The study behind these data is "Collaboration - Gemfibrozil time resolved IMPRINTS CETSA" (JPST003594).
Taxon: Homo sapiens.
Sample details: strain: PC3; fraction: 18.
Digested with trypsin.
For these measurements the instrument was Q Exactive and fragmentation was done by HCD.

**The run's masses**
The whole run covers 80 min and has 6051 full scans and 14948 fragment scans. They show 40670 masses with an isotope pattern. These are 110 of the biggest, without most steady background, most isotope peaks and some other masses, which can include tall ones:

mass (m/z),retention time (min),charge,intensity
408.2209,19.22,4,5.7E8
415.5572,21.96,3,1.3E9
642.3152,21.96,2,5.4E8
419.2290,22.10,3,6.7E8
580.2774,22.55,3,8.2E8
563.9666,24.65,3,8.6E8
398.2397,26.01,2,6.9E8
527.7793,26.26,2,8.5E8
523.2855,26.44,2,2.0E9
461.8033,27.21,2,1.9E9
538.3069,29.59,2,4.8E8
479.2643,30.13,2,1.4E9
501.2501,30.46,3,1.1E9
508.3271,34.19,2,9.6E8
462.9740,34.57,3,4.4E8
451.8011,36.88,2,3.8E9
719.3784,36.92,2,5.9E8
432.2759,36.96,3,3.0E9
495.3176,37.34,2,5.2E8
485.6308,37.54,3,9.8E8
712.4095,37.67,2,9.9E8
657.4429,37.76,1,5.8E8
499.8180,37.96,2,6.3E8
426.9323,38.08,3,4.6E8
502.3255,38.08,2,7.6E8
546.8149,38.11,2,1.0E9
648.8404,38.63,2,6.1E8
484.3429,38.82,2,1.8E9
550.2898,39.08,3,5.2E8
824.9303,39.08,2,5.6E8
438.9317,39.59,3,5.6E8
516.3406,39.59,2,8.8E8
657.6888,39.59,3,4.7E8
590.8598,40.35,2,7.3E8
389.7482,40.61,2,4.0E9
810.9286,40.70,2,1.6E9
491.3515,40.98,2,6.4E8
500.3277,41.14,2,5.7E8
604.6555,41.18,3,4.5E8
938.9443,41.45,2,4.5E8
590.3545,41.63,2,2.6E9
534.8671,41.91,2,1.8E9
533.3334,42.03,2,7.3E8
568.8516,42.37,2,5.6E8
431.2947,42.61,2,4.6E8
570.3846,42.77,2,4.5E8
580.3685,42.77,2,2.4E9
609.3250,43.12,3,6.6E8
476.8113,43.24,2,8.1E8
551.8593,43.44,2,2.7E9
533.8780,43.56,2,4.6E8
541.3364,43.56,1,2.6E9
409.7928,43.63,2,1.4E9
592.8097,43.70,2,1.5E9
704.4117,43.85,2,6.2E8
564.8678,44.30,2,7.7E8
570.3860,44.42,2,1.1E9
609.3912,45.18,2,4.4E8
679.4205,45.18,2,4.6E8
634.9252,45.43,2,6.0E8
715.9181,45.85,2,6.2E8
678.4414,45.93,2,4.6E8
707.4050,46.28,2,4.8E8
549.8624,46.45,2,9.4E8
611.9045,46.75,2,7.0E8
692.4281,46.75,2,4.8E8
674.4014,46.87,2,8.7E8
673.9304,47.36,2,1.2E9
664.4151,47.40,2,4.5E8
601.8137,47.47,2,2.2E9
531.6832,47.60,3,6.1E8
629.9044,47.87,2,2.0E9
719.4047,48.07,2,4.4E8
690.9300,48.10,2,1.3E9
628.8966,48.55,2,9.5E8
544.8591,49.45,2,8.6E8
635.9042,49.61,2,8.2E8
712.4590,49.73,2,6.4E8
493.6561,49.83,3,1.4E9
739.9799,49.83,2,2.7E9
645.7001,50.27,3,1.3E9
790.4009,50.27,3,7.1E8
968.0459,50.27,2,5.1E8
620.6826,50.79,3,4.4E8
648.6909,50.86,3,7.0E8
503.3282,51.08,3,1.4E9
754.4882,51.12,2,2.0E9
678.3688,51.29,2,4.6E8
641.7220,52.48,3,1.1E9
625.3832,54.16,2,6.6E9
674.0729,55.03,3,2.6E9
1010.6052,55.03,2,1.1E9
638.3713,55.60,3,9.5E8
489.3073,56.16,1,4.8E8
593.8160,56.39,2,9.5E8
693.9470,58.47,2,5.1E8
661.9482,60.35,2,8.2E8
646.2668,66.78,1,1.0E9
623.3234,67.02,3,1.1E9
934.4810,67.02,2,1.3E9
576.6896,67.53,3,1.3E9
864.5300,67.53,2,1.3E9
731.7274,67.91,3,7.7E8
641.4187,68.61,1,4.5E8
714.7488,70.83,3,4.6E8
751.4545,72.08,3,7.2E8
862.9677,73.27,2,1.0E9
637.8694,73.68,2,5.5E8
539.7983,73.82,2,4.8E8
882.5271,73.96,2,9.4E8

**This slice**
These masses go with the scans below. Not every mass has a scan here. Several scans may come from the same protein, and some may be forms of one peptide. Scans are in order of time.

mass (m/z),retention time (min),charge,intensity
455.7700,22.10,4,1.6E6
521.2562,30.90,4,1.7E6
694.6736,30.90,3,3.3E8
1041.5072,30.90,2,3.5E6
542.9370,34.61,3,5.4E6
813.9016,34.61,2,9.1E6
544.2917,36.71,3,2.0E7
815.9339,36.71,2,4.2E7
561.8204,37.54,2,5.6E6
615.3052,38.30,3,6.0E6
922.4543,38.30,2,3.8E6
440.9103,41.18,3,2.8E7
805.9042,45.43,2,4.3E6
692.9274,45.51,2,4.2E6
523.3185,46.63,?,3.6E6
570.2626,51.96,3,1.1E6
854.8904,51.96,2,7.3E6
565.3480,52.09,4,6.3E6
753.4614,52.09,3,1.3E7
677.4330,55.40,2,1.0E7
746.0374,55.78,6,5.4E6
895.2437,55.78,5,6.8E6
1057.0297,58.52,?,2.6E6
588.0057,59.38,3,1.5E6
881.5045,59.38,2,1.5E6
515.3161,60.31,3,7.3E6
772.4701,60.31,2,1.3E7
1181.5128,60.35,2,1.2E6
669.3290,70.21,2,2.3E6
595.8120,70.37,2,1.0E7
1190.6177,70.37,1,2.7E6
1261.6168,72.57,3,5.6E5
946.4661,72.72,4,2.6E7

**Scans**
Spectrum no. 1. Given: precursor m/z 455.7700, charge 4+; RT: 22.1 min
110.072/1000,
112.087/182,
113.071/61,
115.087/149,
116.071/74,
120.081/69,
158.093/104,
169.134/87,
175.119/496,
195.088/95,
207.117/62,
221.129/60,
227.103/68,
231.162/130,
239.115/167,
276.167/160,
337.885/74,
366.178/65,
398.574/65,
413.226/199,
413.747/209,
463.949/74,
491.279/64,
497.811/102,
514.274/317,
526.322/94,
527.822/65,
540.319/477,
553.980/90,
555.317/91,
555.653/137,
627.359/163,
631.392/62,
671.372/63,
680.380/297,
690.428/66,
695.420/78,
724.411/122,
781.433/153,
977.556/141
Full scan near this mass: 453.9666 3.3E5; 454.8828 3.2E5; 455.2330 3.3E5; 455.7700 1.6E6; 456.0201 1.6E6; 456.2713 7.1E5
Putative peptide: [TMTpro]-RPERPVGPLTHTR
Certainty: almost certain
Other candidates: none
Fragment ions: [(110.072, "imm. H"), (112.087, "imm. R-NH3"), (158.093, "y(1)-NH3"), (175.119, "y(1)"), (207.117, "y(3)++"), (227.103, "int PE"), (231.162, "b(1)++"), (239.115, "int TH"), (276.167, "y(2)"), (398.574, "b(8)+++"), (413.226, "y(3)"), (413.747, "b(4)-NH3++"), (514.274, "y(4)"), (540.319, "b(7)-NH3++"), (627.359, "y(5)"), (671.372, "y(12)-H2O++"), (680.380, "y(12)++"), (695.420, "b(10)-H2O++"), (724.411, "y(6)"), (781.433, "y(7)"), (977.556, "y(9)")]

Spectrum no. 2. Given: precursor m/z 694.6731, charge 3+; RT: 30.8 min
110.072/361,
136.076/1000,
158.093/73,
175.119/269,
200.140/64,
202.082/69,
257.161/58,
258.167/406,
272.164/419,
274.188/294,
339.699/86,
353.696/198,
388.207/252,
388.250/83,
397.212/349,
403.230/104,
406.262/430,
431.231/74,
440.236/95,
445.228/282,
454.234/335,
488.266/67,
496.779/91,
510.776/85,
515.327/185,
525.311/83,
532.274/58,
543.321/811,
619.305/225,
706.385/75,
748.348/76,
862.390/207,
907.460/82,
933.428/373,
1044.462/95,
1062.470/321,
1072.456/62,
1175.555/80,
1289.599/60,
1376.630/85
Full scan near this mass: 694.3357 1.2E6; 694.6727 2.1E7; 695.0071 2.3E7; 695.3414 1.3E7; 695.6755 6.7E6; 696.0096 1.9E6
Putative peptide: [TMTpro]-THYSNIEANESEEVR
Certainty: almost certain
Other candidates: none
Fragment ions: [(110.072, "imm. H"), (136.076, "imm. Y"), (158.093, "y(1)-NH3"), (175.119, "y(1)"), (202.082, "int SN"), (257.161, "y(2)-NH3"), (272.164, "b(2)++"), (274.188, "y(2)"), (353.696, "b(3)++"), (388.207, "b(4)-H2O++"), (397.212, "b(4)++"), (403.230, "y(3)"), (406.262, "b(1)"), (445.228, "b(5)-H2O++"), (454.234, "b(5)++"), (510.776, "b(6)++"), (515.327, "a(2)"), (525.311, "b(2)-H2O"), (532.274, "y(4)"), (543.321, "b(2)"), (619.305, "y(5)"), (706.385, "b(3)"), (748.348, "y(6)"), (862.390, "y(7)"), (907.460, "b(5)"), (933.428, "y(8)"), (1044.462, "y(9)-H2O"), (1062.470, "y(9)"), (1175.555, "y(10)"), (1289.599, "y(11)"), (1376.630, "y(12)")]

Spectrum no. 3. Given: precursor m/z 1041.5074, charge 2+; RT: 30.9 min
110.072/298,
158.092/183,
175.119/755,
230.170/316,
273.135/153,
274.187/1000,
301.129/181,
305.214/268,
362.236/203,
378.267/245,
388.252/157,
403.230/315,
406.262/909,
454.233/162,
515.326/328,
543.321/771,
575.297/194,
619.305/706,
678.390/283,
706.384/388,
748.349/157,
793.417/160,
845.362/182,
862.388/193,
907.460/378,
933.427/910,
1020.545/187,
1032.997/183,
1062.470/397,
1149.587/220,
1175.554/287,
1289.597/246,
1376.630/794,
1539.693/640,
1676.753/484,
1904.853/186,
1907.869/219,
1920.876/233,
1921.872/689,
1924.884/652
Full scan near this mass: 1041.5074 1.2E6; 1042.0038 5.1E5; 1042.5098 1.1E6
Same neutral mass as scan 2, in a different charge state and at about the same time. The peaks in common include scan 2's y(5), y(6), y(7), y(8), y(9), y(10), y(11) and y(12).
Putative peptide: [TMTpro]-THYSNIEANESEEVR
Certainty: almost certain
Other candidates: none
Fragment ions: [(110.072, "imm. H"), (158.092, "y(1)-NH3"), (175.119, "y(1)"), (273.135, "int HY-CO"), (274.187, "y(2)"), (301.129, "int HY"), (305.214, "tag ion"), (378.267, "a(1)"), (403.230, "y(3)"), (406.262, "b(1)"), (515.326, "a(2)"), (543.321, "b(2)"), (575.297, "b(7)++"), (619.305, "y(5)"), (678.390, "a(3)"), (706.384, "b(3)"), (748.349, "y(6)"), (793.417, "b(4)"), (845.362, "y(7)-NH3"), (862.388, "y(7)"), (907.460, "b(5)"), (933.427, "y(8)"), (1020.545, "b(6)"), (1032.997, "prec-NH3++"), (1062.470, "y(9)"), (1149.587, "b(7)"), (1175.554, "y(10)"), (1289.597, "y(11)"), (1376.630, "y(12)"), (1539.693, "y(13)"), (1676.753, "y(14)")]

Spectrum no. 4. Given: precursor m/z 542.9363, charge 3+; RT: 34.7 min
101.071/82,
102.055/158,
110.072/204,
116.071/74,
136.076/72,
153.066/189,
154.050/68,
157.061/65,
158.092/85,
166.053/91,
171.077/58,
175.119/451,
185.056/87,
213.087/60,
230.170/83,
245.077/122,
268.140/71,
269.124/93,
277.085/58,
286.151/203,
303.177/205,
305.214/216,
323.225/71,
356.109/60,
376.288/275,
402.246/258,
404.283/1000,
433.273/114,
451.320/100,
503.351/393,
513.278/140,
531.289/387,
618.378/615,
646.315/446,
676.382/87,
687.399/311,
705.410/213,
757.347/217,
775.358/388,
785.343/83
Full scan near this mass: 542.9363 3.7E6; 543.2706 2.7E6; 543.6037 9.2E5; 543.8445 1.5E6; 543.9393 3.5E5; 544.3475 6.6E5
Putative peptide: [TMTpro]-VVDSM[Oxidation]EDEVQR
Certainty: almost certain
Other candidates: none
Fragment ions: [(101.071, "imm. Q"), (102.055, "imm. E"), (158.092, "y(1)-NH3"), (175.119, "y(1)"), (245.077, "int ED"), (277.085, "int M[Oxidation]E"), (286.151, "y(2)-NH3"), (303.177, "y(2)"), (305.214, "tag ion"), (376.288, "a(1)"), (402.246, "y(3)"), (404.283, "b(1)"), (503.351, "b(2)"), (513.278, "y(4)-H2O"), (531.289, "y(4)"), (618.378, "b(3)"), (646.315, "y(5)"), (687.399, "b(4)-H2O"), (705.410, "b(4)"), (757.347, "y(6)-H2O"), (775.358, "y(6)")]

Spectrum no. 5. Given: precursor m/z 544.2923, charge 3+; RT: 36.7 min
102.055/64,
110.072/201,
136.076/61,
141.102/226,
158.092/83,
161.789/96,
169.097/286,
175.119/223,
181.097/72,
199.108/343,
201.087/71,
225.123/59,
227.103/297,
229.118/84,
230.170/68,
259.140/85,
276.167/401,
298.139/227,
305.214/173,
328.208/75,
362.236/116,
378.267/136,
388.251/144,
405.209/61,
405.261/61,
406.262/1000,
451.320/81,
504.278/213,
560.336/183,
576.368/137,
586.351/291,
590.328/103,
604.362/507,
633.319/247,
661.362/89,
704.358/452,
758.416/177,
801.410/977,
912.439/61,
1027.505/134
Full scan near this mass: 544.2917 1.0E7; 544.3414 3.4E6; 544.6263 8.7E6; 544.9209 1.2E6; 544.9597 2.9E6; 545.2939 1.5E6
Putative peptide: [TMTpro]-TPTPEPAEVETR
Certainty: almost certain
Other candidates: none
Fragment ions: [(102.055, "imm. E"), (141.102, "int PA-CO"), (158.092, "y(1)-NH3"), (169.097, "int PA"), (175.119, "y(1)"), (181.097, "int PT-H2O"), (199.108, "int PT"), (201.087, "int AE"), (227.103, "int PE"), (229.118, "int EV"), (259.140, "y(2)-NH3"), (276.167, "y(2)"), (298.139, "int EPA"), (305.214, "tag ion"), (378.267, "a(1)"), (405.209, "y(3)"), (406.262, "b(1)"), (504.278, "y(4)"), (576.368, "a(3)"), (586.351, "b(3)-H2O"), (604.362, "b(3)"), (633.319, "y(5)"), (704.358, "y(6)"), (801.410, "y(7)"), (912.439, "y(8)-H2O"), (1027.505, "y(9)")]

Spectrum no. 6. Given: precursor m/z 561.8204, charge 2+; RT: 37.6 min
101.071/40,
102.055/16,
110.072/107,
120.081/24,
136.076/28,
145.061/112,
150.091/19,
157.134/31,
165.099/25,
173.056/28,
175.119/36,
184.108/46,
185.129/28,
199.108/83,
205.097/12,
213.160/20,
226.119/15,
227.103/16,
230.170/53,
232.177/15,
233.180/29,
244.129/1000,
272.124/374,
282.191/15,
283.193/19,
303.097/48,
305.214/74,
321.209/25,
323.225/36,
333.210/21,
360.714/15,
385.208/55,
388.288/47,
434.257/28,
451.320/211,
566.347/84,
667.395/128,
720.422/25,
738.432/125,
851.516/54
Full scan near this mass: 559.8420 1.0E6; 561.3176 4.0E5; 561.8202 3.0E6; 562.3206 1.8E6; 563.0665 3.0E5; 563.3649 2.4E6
Putative peptide: none found

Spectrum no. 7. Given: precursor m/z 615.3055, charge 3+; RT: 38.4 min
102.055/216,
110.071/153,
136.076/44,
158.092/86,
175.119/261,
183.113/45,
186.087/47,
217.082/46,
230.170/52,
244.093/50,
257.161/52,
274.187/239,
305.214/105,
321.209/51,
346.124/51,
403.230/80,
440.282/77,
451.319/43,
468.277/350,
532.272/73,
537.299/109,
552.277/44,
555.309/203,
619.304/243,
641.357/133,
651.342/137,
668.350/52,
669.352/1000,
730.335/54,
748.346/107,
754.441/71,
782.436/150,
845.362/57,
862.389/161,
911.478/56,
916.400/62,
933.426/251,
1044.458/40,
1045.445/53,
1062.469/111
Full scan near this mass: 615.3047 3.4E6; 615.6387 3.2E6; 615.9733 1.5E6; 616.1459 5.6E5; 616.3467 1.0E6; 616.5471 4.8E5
Against scan 2, this peptide measures about 238.10 Da lighter. The peaks in common include scan 2's y(2), y(3), y(4), y(5), y(6), y(7), y(8) and y(9). Shifted by that mass: scan 2's b(3) to 468.277 (b(1) here), b(5) to 669.352 (b(3) here).
Putative peptide: [TMTpro]-YSNIEANESEEVR
Certainty: almost certain
Other candidates: none
Fragment ions: [(102.055, "imm. E"), (136.076, "imm. Y"), (158.092, "y(1)-NH3"), (175.119, "y(1)"), (186.087, "int AN"), (217.082, "int ES"), (244.093, "int NE"), (257.161, "y(2)-NH3"), (274.187, "y(2)"), (305.214, "tag ion"), (346.124, "int ESE"), (403.230, "y(3)"), (440.282, "a(1)"), (468.277, "b(1)"), (532.272, "y(4)"), (537.299, "b(2)-H2O"), (555.309, "b(2)"), (619.304, "y(5)"), (641.357, "a(3)"), (651.342, "b(3)-H2O"), (669.352, "b(3)"), (730.335, "y(6)-H2O"), (748.346, "y(6)"), (754.441, "a(4)"), (782.436, "b(4)"), (845.362, "y(7)-NH3"), (862.389, "y(7)"), (911.478, "b(5)"), (916.400, "y(8)-NH3"), (933.426, "y(8)"), (1044.458, "y(9)-H2O"), (1045.445, "y(9)-NH3"), (1062.469, "y(9)")]

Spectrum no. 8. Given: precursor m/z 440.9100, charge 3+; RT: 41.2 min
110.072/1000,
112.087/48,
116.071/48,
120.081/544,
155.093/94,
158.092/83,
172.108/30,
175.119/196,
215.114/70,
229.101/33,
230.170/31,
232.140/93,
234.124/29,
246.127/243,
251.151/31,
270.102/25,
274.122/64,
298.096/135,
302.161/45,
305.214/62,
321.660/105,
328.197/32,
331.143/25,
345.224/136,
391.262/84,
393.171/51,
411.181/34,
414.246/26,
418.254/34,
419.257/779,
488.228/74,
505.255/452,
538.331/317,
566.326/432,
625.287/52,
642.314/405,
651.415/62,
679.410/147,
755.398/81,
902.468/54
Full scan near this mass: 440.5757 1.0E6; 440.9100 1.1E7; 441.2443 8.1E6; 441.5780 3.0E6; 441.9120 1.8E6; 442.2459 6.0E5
Putative peptide: [TMTpro]-NFLHC[Carbamidomethyl]LGR
Certainty: almost certain
Other candidates: none
Fragment ions: [(110.072, "imm. H"), (112.087, "imm. R-NH3"), (120.081, "imm. F"), (158.092, "y(1)-NH3"), (175.119, "y(1)"), (215.114, "y(2)-NH3"), (232.140, "y(2)"), (246.127, "int C[Carbamidomethyl]L-CO"), (251.151, "int LH"), (270.102, "int HC[Carbamidomethyl]-CO"), (274.122, "int C[Carbamidomethyl]L"), (298.096, "int HC[Carbamidomethyl]"), (305.214, "tag ion"), (321.660, "y(5)++"), (328.197, "y(3)-NH3"), (331.143, "int C[Carbamidomethyl]LG"), (345.224, "y(3)"), (391.262, "a(1)"), (411.181, "int LHC[Carbamidomethyl]"), (419.257, "b(1)"), (488.228, "y(4)-NH3"), (505.255, "y(4)"), (538.331, "a(2)"), (566.326, "b(2)"), (625.287, "y(5)-NH3"), (642.314, "y(5)"), (651.415, "a(3)"), (679.410, "b(3)"), (755.398, "y(6)"), (902.468, "y(7)")]

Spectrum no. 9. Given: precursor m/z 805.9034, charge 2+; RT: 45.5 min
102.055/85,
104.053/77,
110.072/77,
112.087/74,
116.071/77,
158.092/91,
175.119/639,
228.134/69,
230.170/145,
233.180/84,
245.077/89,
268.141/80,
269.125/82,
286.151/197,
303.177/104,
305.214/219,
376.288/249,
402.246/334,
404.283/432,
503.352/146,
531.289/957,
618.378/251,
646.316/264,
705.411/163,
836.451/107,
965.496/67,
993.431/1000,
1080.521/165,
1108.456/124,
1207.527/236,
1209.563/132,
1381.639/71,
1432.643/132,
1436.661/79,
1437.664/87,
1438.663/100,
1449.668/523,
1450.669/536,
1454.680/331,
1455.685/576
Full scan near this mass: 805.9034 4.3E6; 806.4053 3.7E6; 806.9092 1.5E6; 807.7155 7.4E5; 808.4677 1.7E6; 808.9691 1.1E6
Relative to scan 4, the neutral mass is about 15.99 Da lighter. Shared peaks include that scan's b(2), b(3), b(4), y(1), y(2), y(3), y(4) and y(5).
Putative peptide: [TMTpro]-VVDSMEDEVQR
Certainty: almost certain
Other candidates: none
Fragment ions: [(102.055, "imm. E"), (104.053, "imm. M"), (112.087, "imm. R-NH3"), (158.092, "y(1)-NH3"), (175.119, "y(1)"), (228.134, "int VQ"), (245.077, "int ED"), (286.151, "y(2)-NH3"), (303.177, "y(2)"), (305.214, "tag ion"), (376.288, "a(1)"), (402.246, "y(3)"), (404.283, "b(1)"), (503.352, "b(2)"), (531.289, "y(4)"), (618.378, "b(3)"), (646.316, "y(5)"), (705.411, "b(4)"), (836.451, "b(5)"), (965.496, "b(6)"), (993.431, "y(8)"), (1080.521, "b(7)"), (1108.456, "y(9)"), (1207.527, "y(10)"), (1209.563, "b(8)")]

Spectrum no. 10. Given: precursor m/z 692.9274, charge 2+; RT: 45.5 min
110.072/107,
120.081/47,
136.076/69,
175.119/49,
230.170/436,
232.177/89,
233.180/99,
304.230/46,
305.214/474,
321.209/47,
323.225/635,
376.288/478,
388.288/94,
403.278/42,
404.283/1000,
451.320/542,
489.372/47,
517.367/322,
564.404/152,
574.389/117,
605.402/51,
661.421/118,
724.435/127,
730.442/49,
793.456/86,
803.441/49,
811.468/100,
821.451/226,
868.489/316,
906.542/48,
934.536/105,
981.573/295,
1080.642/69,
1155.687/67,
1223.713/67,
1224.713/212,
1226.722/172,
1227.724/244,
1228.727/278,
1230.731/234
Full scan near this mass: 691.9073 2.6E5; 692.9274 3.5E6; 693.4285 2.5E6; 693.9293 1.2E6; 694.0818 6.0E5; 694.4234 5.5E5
Putative peptide: [TMTpro]-VIGSC[Carbamidomethyl]IK[TMTpro]
Certainty: almost certain
Other candidates: none
Fragment ions: [(305.214, "tag ion"), (376.288, "a(1)"), (404.283, "b(1)"), (451.320, "y(1)"), (489.372, "a(2)"), (517.367, "b(2)"), (564.404, "y(2)"), (574.389, "b(3)"), (661.421, "b(4)"), (724.435, "y(3)"), (793.456, "y(4)-H2O"), (803.441, "b(5)-H2O"), (811.468, "y(4)"), (821.451, "b(5)"), (868.489, "y(5)"), (906.542, "a(6)"), (934.536, "b(6)"), (981.573, "y(6)")]

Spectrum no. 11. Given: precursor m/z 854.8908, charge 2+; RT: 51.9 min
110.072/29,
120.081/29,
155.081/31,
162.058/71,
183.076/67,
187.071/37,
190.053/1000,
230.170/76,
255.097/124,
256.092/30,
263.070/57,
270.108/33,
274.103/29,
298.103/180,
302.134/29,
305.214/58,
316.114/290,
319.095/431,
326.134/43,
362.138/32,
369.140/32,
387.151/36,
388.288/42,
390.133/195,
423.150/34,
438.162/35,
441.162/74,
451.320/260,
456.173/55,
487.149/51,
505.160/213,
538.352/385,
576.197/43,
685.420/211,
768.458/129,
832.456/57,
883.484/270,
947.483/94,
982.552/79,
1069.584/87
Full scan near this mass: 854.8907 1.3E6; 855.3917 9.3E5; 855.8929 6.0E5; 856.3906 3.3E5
Putative peptide: [Acetyl]-M[Oxidation]EADASVDM[Oxidation]FSK[TMTpro]
Certainty: almost certain
Other candidates: none
Fragment ions: [(120.081, "imm. F"), (162.058, "a(1)"), (187.071, "int AD"), (190.053, "b(1)"), (255.097, "b(2)-CH4SO"), (256.092, "int DAS-H2O"), (263.070, "int DM[Oxidation]"), (274.103, "int DAS"), (298.103, "int EAD-H2O"), (302.134, "int SVD"), (305.214, "tag ion"), (316.114, "int EAD"), (319.095, "b(2)"), (326.134, "b(3)-CH4SO"), (362.138, "a(3)"), (387.151, "int EADA"), (390.133, "b(3)"), (441.162, "b(4)-CH4SO"), (451.320, "y(1)"), (487.149, "b(4)-H2O"), (505.160, "b(4)"), (538.352, "y(2)"), (576.197, "b(5)"), (685.420, "y(3)"), (768.458, "y(4)-CH4SO"), (832.456, "y(4)"), (883.484, "y(5)-CH4SO"), (947.483, "y(5)"), (982.552, "y(6)-CH4SO"), (1069.584, "y(7)-CH4SO")]

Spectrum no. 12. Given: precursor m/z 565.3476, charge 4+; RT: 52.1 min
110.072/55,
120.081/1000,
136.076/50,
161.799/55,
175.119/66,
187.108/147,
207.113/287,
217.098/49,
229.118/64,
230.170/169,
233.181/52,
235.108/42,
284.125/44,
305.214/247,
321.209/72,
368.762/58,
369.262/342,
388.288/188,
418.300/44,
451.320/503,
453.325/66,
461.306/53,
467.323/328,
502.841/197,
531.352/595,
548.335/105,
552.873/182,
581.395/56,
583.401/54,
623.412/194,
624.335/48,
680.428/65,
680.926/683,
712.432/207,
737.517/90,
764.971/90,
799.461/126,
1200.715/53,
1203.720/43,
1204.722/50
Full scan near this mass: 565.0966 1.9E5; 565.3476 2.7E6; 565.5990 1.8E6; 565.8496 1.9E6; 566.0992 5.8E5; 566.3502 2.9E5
Putative peptide: [TMTpro]-K[TMTpro]PVAGALDVSFNK[TMTpro]
Certainty: almost certain
Other candidates: none
Fragment ions: [(120.081, "imm. F"), (187.108, "int VS"), (207.113, "int SF-CO"), (217.098, "int SF-H2O"), (229.118, "int LD"), (235.108, "int SF"), (305.214, "tag ion"), (369.262, "b(1)++"), (451.320, "y(1)"), (467.323, "b(3)++"), (502.841, "b(4)++"), (531.352, "b(5)++"), (548.335, "y(2)-NH3"), (623.412, "b(7)++"), (680.926, "b(8)++"), (712.432, "y(3)"), (737.517, "b(1)"), (764.971, "b(10)-H2O++"), (799.461, "y(4)")]

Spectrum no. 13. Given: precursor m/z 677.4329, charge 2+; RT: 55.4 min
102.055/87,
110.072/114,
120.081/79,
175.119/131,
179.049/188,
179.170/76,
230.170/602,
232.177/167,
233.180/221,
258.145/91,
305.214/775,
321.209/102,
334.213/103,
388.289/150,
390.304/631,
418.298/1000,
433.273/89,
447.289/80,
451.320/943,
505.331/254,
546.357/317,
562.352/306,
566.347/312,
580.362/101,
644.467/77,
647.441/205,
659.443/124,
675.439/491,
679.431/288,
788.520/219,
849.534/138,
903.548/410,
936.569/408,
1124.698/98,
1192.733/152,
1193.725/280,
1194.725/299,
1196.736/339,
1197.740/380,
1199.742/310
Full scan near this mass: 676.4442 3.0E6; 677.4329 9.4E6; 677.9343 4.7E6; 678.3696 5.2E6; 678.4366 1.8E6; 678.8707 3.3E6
Putative peptide: [TMTpro]-LSGILDK[TMTpro]
Certainty: highly likely
Other candidates: none
Fragment ions: [(258.145, "int SGI"), (305.214, "tag ion"), (390.304, "a(1)"), (418.298, "b(1)"), (451.320, "y(1)"), (505.331, "b(2)"), (562.352, "b(3)"), (566.347, "y(2)"), (647.441, "a(4)"), (675.439, "b(4)"), (679.431, "y(3)"), (788.520, "b(5)"), (849.534, "y(5)"), (903.548, "b(6)"), (936.569, "y(6)")]

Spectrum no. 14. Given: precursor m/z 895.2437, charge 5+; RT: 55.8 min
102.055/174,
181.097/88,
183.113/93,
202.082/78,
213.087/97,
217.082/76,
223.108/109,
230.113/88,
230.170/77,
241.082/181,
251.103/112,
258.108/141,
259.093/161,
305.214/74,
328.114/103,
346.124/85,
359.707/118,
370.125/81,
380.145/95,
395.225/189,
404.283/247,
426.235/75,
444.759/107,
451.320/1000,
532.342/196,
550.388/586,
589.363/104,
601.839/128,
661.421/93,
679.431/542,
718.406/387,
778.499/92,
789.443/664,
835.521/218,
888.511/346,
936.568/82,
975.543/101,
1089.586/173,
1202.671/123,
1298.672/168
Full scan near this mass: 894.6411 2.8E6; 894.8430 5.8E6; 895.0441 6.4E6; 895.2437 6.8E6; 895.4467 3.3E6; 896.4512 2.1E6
Putative peptide: [TMTpro]-VQGEAVSNIQENTQTPTVQEESEEEEVDETGVEVK[TMTpro] as its M+3 isotope
Certainty: highly likely
Other candidates: none
Fragment ions: [(102.055, "imm. E"), (202.082, "int SN"), (217.082, "int ES"), (230.113, "int TQ"), (241.082, "int EE-H2O"), (258.108, "int QE"), (259.093, "int EE"), (305.214, "tag ion"), (328.114, "int EES-H2O"), (346.124, "int EES"), (404.283, "b(1)"), (426.235, "int PTVQ"), (451.320, "y(1)"), (532.342, "b(2)"), (550.388, "y(2)"), (589.363, "b(3)"), (661.421, "y(3)-H2O"), (679.431, "y(3)"), (718.406, "b(4)"), (778.499, "y(4)"), (789.443, "b(5)"), (835.521, "y(5)"), (888.511, "b(6)"), (936.568, "y(6)"), (975.543, "b(7)"), (1089.586, "b(8)"), (1202.671, "b(9)")]

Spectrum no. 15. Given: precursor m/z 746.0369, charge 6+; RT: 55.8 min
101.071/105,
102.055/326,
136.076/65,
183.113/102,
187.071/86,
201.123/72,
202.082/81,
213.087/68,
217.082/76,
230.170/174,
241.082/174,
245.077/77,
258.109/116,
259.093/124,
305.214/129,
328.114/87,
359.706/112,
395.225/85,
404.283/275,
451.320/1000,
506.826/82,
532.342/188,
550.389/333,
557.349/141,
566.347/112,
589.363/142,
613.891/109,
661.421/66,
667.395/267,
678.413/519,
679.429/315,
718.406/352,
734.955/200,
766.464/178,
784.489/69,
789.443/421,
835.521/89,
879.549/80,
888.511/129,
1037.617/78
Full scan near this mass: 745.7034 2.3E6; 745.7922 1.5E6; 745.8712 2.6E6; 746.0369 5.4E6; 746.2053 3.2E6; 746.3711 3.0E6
Putative peptide: [TMTpro]-VQGEAVSNIQENTQTPTVQEESEEEEVDETGVEVK[TMTpro] as its M+2 isotope
Certainty: more likely than not
Other candidates: none
Fragment ions: [(101.071, "imm. Q"), (102.055, "imm. E"), (183.113, "int TV-H2O"), (187.071, "int GE"), (201.123, "int TV"), (202.082, "int SN"), (217.082, "int ES"), (241.082, "int EE-H2O"), (245.077, "int DE"), (258.109, "int QE"), (259.093, "int EE"), (305.214, "tag ion"), (404.283, "b(1)"), (451.320, "y(1)"), (532.342, "b(2)"), (550.389, "y(2)"), (589.363, "b(3)"), (661.421, "y(3)-H2O"), (679.429, "y(3)"), (718.406, "b(4)"), (789.443, "b(5)"), (835.521, "y(5)"), (888.511, "b(6)")]

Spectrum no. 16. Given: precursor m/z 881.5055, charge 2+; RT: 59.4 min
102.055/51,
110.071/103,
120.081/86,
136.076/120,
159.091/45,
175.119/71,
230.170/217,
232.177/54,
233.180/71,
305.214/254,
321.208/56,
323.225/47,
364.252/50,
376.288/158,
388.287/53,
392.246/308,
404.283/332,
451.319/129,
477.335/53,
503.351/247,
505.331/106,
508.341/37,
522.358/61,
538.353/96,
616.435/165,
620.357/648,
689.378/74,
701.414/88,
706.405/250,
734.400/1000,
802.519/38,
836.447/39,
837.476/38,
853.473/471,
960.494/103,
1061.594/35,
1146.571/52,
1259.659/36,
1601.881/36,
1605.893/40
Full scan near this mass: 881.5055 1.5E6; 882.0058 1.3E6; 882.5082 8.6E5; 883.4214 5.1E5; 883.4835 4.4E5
Putative peptide: [TMTpro]-VVLWGSDYSK[TMTpro]
Certainty: almost certain
Other candidates: none
Fragment ions: [(136.076, "imm. Y"), (159.091, "imm. W"), (305.214, "tag ion"), (376.288, "a(1)"), (404.283, "b(1)"), (451.319, "y(1)"), (503.351, "b(2)"), (538.353, "y(2)"), (616.435, "b(3)"), (701.414, "y(3)"), (802.519, "b(4)"), (960.494, "y(6)"), (1061.594, "b(7)"), (1146.571, "y(7)"), (1259.659, "y(8)")]

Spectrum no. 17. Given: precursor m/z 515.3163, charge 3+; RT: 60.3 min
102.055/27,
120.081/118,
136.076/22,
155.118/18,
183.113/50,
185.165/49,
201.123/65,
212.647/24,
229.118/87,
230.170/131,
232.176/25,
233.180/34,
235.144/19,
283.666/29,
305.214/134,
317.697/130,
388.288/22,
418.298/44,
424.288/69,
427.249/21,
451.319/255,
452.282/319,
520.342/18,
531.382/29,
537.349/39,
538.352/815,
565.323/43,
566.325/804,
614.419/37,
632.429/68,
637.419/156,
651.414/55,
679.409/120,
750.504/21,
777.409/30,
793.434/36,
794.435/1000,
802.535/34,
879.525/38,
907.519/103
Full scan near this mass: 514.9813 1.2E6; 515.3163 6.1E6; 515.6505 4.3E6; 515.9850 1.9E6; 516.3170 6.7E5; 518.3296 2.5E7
Putative peptide: [TMTpro]-FNIDLVSK[TMTpro]
Certainty: almost certain
Other candidates: none
Fragment ions: [(120.081, "imm. F"), (201.123, "int ID-CO"), (229.118, "int ID"), (305.214, "tag ion"), (424.288, "a(1)"), (451.319, "y(1)"), (452.282, "b(1)"), (520.342, "y(2)-H2O"), (538.352, "y(2)"), (566.325, "b(2)"), (637.419, "y(3)"), (651.414, "a(3)"), (679.409, "b(3)"), (750.504, "y(4)"), (777.409, "b(4)-NH3"), (794.435, "b(4)"), (879.525, "a(5)"), (907.519, "b(5)")]

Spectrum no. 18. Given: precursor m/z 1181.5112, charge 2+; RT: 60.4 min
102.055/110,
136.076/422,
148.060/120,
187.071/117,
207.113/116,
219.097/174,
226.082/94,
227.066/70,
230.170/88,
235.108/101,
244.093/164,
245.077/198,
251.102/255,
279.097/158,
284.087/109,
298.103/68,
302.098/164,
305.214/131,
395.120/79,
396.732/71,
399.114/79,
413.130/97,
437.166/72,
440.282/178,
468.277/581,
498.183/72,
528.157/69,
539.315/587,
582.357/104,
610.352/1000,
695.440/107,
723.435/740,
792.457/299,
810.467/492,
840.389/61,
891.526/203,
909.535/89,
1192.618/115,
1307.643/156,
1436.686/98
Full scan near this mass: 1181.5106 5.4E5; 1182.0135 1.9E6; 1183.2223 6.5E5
Putative peptide: [TMTpro]-YAALSVD[Dehydrated]GEDENEGEDYAE
Certainty: more likely than not
Other candidates: [TMTpro]-YAALSVDGE[Dehydrated]DENEGEDYAE (less likely); [TMTpro]-YAALSVDGED[Dehydrated]ENEGEDYAE (less likely)
Localization is not certain.
Fragment ions for the leading candidate: [(102.055, "imm. E"), (136.076, "imm. Y"), (148.060, "y(1)"), (187.071, "int GE"), (207.113, "int YA-CO"), (219.097, "y(2)"), (226.082, "int EN-H2O"), (227.066, "int ED-H2O"), (235.108, "int YA"), (244.093, "int EN"), (245.077, "int ED"), (251.102, "int DY-CO"), (279.097, "int DY"), (284.087, "int D[Dehydrated]GE"), (302.098, "int GED"), (305.214, "tag ion"), (399.114, "int D[Dehydrated]GED"), (440.282, "a(1)"), (468.277, "b(1)"), (539.315, "b(2)"), (582.357, "a(3)"), (610.352, "b(3)"), (695.440, "a(4)"), (723.435, "b(4)"), (792.457, "b(5)-H2O"), (810.467, "b(5)"), (891.526, "b(6)-H2O"), (909.535, "b(6)"), (1192.618, "b(9)"), (1307.643, "b(10)"), (1436.686, "b(11)")]

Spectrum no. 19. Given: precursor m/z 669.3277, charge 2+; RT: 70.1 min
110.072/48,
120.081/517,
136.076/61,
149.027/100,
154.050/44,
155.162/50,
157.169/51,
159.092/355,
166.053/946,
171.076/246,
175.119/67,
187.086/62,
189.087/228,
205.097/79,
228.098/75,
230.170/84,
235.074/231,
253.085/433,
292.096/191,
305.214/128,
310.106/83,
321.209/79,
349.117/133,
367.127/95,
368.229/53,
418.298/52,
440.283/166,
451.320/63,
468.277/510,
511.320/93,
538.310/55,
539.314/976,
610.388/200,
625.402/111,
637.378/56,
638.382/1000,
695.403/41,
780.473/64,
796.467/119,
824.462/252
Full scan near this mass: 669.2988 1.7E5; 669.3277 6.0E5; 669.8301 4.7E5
Putative peptide: [TMTpro]-YAVWFGGSM[Oxidation]
Certainty: almost certain
Other candidates: none
Fragment ions: [(120.081, "imm. F"), (136.076, "imm. Y"), (159.092, "imm. W"), (166.053, "y(1)"), (189.087, "y(2)-CH4SO"), (205.097, "int FG"), (235.074, "y(2)-H2O"), (253.085, "y(2)"), (292.096, "y(3)-H2O"), (305.214, "tag ion"), (310.106, "y(3)"), (349.117, "y(4)-H2O"), (367.127, "y(4)"), (440.283, "a(1)"), (468.277, "b(1)"), (511.320, "a(2)"), (539.314, "b(2)"), (610.388, "a(3)"), (638.382, "b(3)"), (796.467, "a(4)"), (824.462, "b(4)")]

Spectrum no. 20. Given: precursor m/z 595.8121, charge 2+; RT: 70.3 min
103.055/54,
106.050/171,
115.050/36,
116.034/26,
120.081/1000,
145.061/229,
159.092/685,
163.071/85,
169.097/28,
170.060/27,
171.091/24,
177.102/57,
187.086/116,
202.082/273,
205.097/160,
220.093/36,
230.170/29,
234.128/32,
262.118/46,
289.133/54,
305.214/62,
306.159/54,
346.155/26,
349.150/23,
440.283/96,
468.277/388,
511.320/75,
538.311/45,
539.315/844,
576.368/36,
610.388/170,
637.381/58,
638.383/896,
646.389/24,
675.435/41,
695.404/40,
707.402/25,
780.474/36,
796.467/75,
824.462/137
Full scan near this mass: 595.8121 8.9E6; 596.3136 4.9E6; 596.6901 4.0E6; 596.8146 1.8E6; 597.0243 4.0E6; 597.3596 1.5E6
Relative to scan 19, this peptide measures about 147.03 Da lighter. The peaks in common include scan 19's b(1), b(2), b(3) and b(4). Moved by the same mass: scan 19's y(2) to 106.050 (y(1) here), y(3) to 163.071 (y(2) here), y(4) to 220.093 (y(3) here).
Putative peptide: [TMTpro]-YAVWFGGS
Certainty: almost certain
Other candidates: none
Fragment ions: [(106.050, "y(1)"), (115.050, "int GG"), (120.081, "imm. F"), (145.061, "y(2)-H2O"), (159.092, "imm. W"), (163.071, "y(2)"), (177.102, "int FG-CO"), (202.082, "y(3)-H2O"), (205.097, "int FG"), (220.093, "y(3)"), (262.118, "int FGG"), (305.214, "tag ion"), (349.150, "y(4)-H2O"), (440.283, "a(1)"), (468.277, "b(1)"), (511.320, "a(2)"), (539.315, "b(2)"), (610.388, "a(3)"), (638.383, "b(3)"), (796.467, "a(4)"), (824.462, "b(4)")]

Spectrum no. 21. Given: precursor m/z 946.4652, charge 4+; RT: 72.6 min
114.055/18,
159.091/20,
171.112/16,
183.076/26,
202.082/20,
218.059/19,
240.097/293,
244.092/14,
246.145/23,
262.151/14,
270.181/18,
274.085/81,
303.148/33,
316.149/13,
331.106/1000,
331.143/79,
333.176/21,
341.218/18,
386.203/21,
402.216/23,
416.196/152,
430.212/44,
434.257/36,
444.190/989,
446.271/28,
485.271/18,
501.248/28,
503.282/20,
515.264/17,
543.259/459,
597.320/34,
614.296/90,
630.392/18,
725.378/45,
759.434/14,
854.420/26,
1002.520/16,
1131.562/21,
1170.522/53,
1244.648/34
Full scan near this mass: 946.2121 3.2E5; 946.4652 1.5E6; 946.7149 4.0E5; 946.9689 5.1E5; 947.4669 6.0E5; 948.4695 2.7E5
Putative peptide: [TMTpro]-EYQENSDIVSDSPVWQDQILENEEAIALSR as its M+1 isotope
Certainty: highly likely
Other candidates: none
Fragment ions: [(159.091, "imm. W"), (262.151, "y(2)"), (434.257, "b(1)"), (446.271, "y(4)"), (597.320, "b(2)"), (630.392, "y(6)"), (725.378, "b(3)"), (759.434, "y(7)"), (854.420, "b(4)"), (1002.520, "y(9)"), (1131.562, "y(10)"), (1170.522, "b(7)"), (1244.648, "y(11)")]

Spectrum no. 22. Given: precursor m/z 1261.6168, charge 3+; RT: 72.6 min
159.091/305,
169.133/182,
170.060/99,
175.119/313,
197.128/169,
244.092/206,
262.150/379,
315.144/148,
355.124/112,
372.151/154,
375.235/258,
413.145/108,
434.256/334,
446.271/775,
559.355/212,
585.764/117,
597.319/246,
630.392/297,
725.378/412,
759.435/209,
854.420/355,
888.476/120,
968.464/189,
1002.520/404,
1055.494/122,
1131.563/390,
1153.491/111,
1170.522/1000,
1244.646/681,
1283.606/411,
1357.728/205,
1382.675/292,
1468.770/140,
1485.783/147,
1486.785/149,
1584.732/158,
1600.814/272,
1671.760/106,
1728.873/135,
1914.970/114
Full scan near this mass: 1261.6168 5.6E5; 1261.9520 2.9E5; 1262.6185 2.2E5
Putative peptide: [TMTpro]-EYQENSDIVSDSPVWQDQILENEEAIALSR as its M+1 isotope
Certainty: almost certain
Other candidates: none
Fragment ions: [(159.091, "imm. W"), (169.133, "int PV-CO"), (175.119, "y(1)"), (197.128, "int PV"), (244.092, "int EN"), (262.150, "y(2)"), (315.144, "int WQ"), (372.151, "int QEN"), (375.235, "y(3)"), (434.256, "b(1)"), (446.271, "y(4)"), (559.355, "y(5)"), (597.319, "b(2)"), (630.392, "y(6)"), (725.378, "b(3)"), (759.435, "y(7)"), (854.420, "b(4)"), (888.476, "y(8)"), (968.464, "b(5)"), (1002.520, "y(9)"), (1055.494, "b(6)"), (1131.563, "y(10)"), (1153.491, "b(7)-NH3"), (1170.522, "b(7)"), (1244.646, "y(11)"), (1283.606, "b(8)"), (1357.728, "y(12)"), (1382.675, "b(9)"), (1468.770, "y(13)-NH3"), (1485.783, "y(13)"), (1486.785, "y(13) isotope"), (1584.732, "b(11)"), (1600.814, "y(14)"), (1671.760, "b(12)"), (1728.873, "y(15)")]

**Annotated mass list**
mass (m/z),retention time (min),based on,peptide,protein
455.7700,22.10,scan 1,[TMTpro]-RPERPVGPLTHTR,SH3KBP1
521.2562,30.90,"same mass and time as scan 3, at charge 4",[TMTpro]-THYSNIEANESEEVR,CAPNS1
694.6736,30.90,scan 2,[TMTpro]-THYSNIEANESEEVR,CAPNS1
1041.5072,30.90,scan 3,[TMTpro]-THYSNIEANESEEVR,CAPNS1
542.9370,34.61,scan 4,[TMTpro]-VVDSM[Oxidation]EDEVQR,FARSA
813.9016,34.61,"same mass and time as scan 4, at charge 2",[TMTpro]-VVDSM[Oxidation]EDEVQR,FARSA
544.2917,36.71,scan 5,[TMTpro]-TPTPEPAEVETR,NRBP1
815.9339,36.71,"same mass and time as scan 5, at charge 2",[TMTpro]-TPTPEPAEVETR,NRBP1
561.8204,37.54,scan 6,unknown,-
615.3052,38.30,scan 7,[TMTpro]-YSNIEANESEEVR,CAPNS1
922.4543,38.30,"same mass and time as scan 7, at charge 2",[TMTpro]-YSNIEANESEEVR,CAPNS1
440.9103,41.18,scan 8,[TMTpro]-NFLHC[Carbamidomethyl]LGR,CHM
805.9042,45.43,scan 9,[TMTpro]-VVDSMEDEVQR,FARSA
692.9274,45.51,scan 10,[TMTpro]-VIGSC[Carbamidomethyl]IK[TMTpro],ACTR3 (or a close relative)
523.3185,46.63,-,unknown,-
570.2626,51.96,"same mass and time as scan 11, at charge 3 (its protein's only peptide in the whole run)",[Acetyl]-M[Oxidation]EADASVDM[Oxidation]FSK[TMTpro],TXNDC9 (rests on one peptide)
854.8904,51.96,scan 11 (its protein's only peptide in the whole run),[Acetyl]-M[Oxidation]EADASVDM[Oxidation]FSK[TMTpro],TXNDC9 (rests on one peptide)
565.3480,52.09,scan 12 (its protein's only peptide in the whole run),[TMTpro]-K[TMTpro]PVAGALDVSFNK[TMTpro],COPS8 (rests on one peptide)
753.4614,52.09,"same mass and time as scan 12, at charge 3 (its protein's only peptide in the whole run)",[TMTpro]-K[TMTpro]PVAGALDVSFNK[TMTpro],COPS8 (rests on one peptide)
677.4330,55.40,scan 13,[TMTpro]-LSGILDK[TMTpro],SH3KBP1 (or a close relative)
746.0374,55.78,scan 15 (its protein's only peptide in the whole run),[TMTpro]-VQGEAVSNIQENTQTPTVQEESEEEEVDETGVEVK[TMTpro] as its M+2 isotope (uncertain),"NACA, if the peptide is right (rests on one peptide)"
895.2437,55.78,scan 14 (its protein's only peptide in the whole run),[TMTpro]-VQGEAVSNIQENTQTPTVQEESEEEEVDETGVEVK[TMTpro] as its M+3 isotope,NACA (rests on one peptide)
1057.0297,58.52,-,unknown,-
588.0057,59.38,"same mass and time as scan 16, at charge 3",[TMTpro]-VVLWGSDYSK[TMTpro],EML2 (or a close relative)
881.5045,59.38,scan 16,[TMTpro]-VVLWGSDYSK[TMTpro],EML2 (or a close relative)
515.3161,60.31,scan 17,[TMTpro]-FNIDLVSK[TMTpro],CHM (or a close relative)
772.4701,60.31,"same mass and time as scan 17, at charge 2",[TMTpro]-FNIDLVSK[TMTpro],CHM (or a close relative)
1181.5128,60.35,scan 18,[TMTpro]-YAALSVD[Dehydrated]GEDENEGEDYAE (site uncertain),EIF4B
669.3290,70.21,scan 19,[TMTpro]-YAVWFGGSM[Oxidation],ACTR3 (or a close relative)
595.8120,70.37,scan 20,[TMTpro]-YAVWFGGS,ACTR3 (or a close relative)
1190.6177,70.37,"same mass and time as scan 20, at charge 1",[TMTpro]-YAVWFGGS,ACTR3 (or a close relative)
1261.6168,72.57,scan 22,[TMTpro]-EYQENSDIVSDSPVWQDQILENEEAIALSR as its M+1 isotope,CHM
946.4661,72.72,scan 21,[TMTpro]-EYQENSDIVSDSPVWQDQILENEEAIALSR as its M+1 isotope,CHM

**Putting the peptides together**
- Scans 1 and 13: 2 peptides of SH3 domain-containing kinase-binding protein 1 (SH3KBP1, Q96B97). These scans cover residues 421-433 and 446-452 of its 665 residues. 1 of the peptides could also come from a close relative.
- Scans 2, 3 and 7: 2 peptides of Calpain small subunit 1 (CAPNS1, P04632). These scans cover residues 85-99 of its 268 residues.
- Scans 8, 17, 21 and 22: 3 peptides of Rab proteins geranylgeranyltransferase component A 1 (CHM, P24386). These scans cover residues 61-90, 227-234 and 360-367 of its 653 residues. 1 of the peptides could also come from a close relative.
- Scans 10, 19 and 20: 3 peptides of Actin-related protein 3 (ACTR3, P61158). These scans cover residues 185-191 and 375-383 of its 418 residues. Each could also come from a close relative.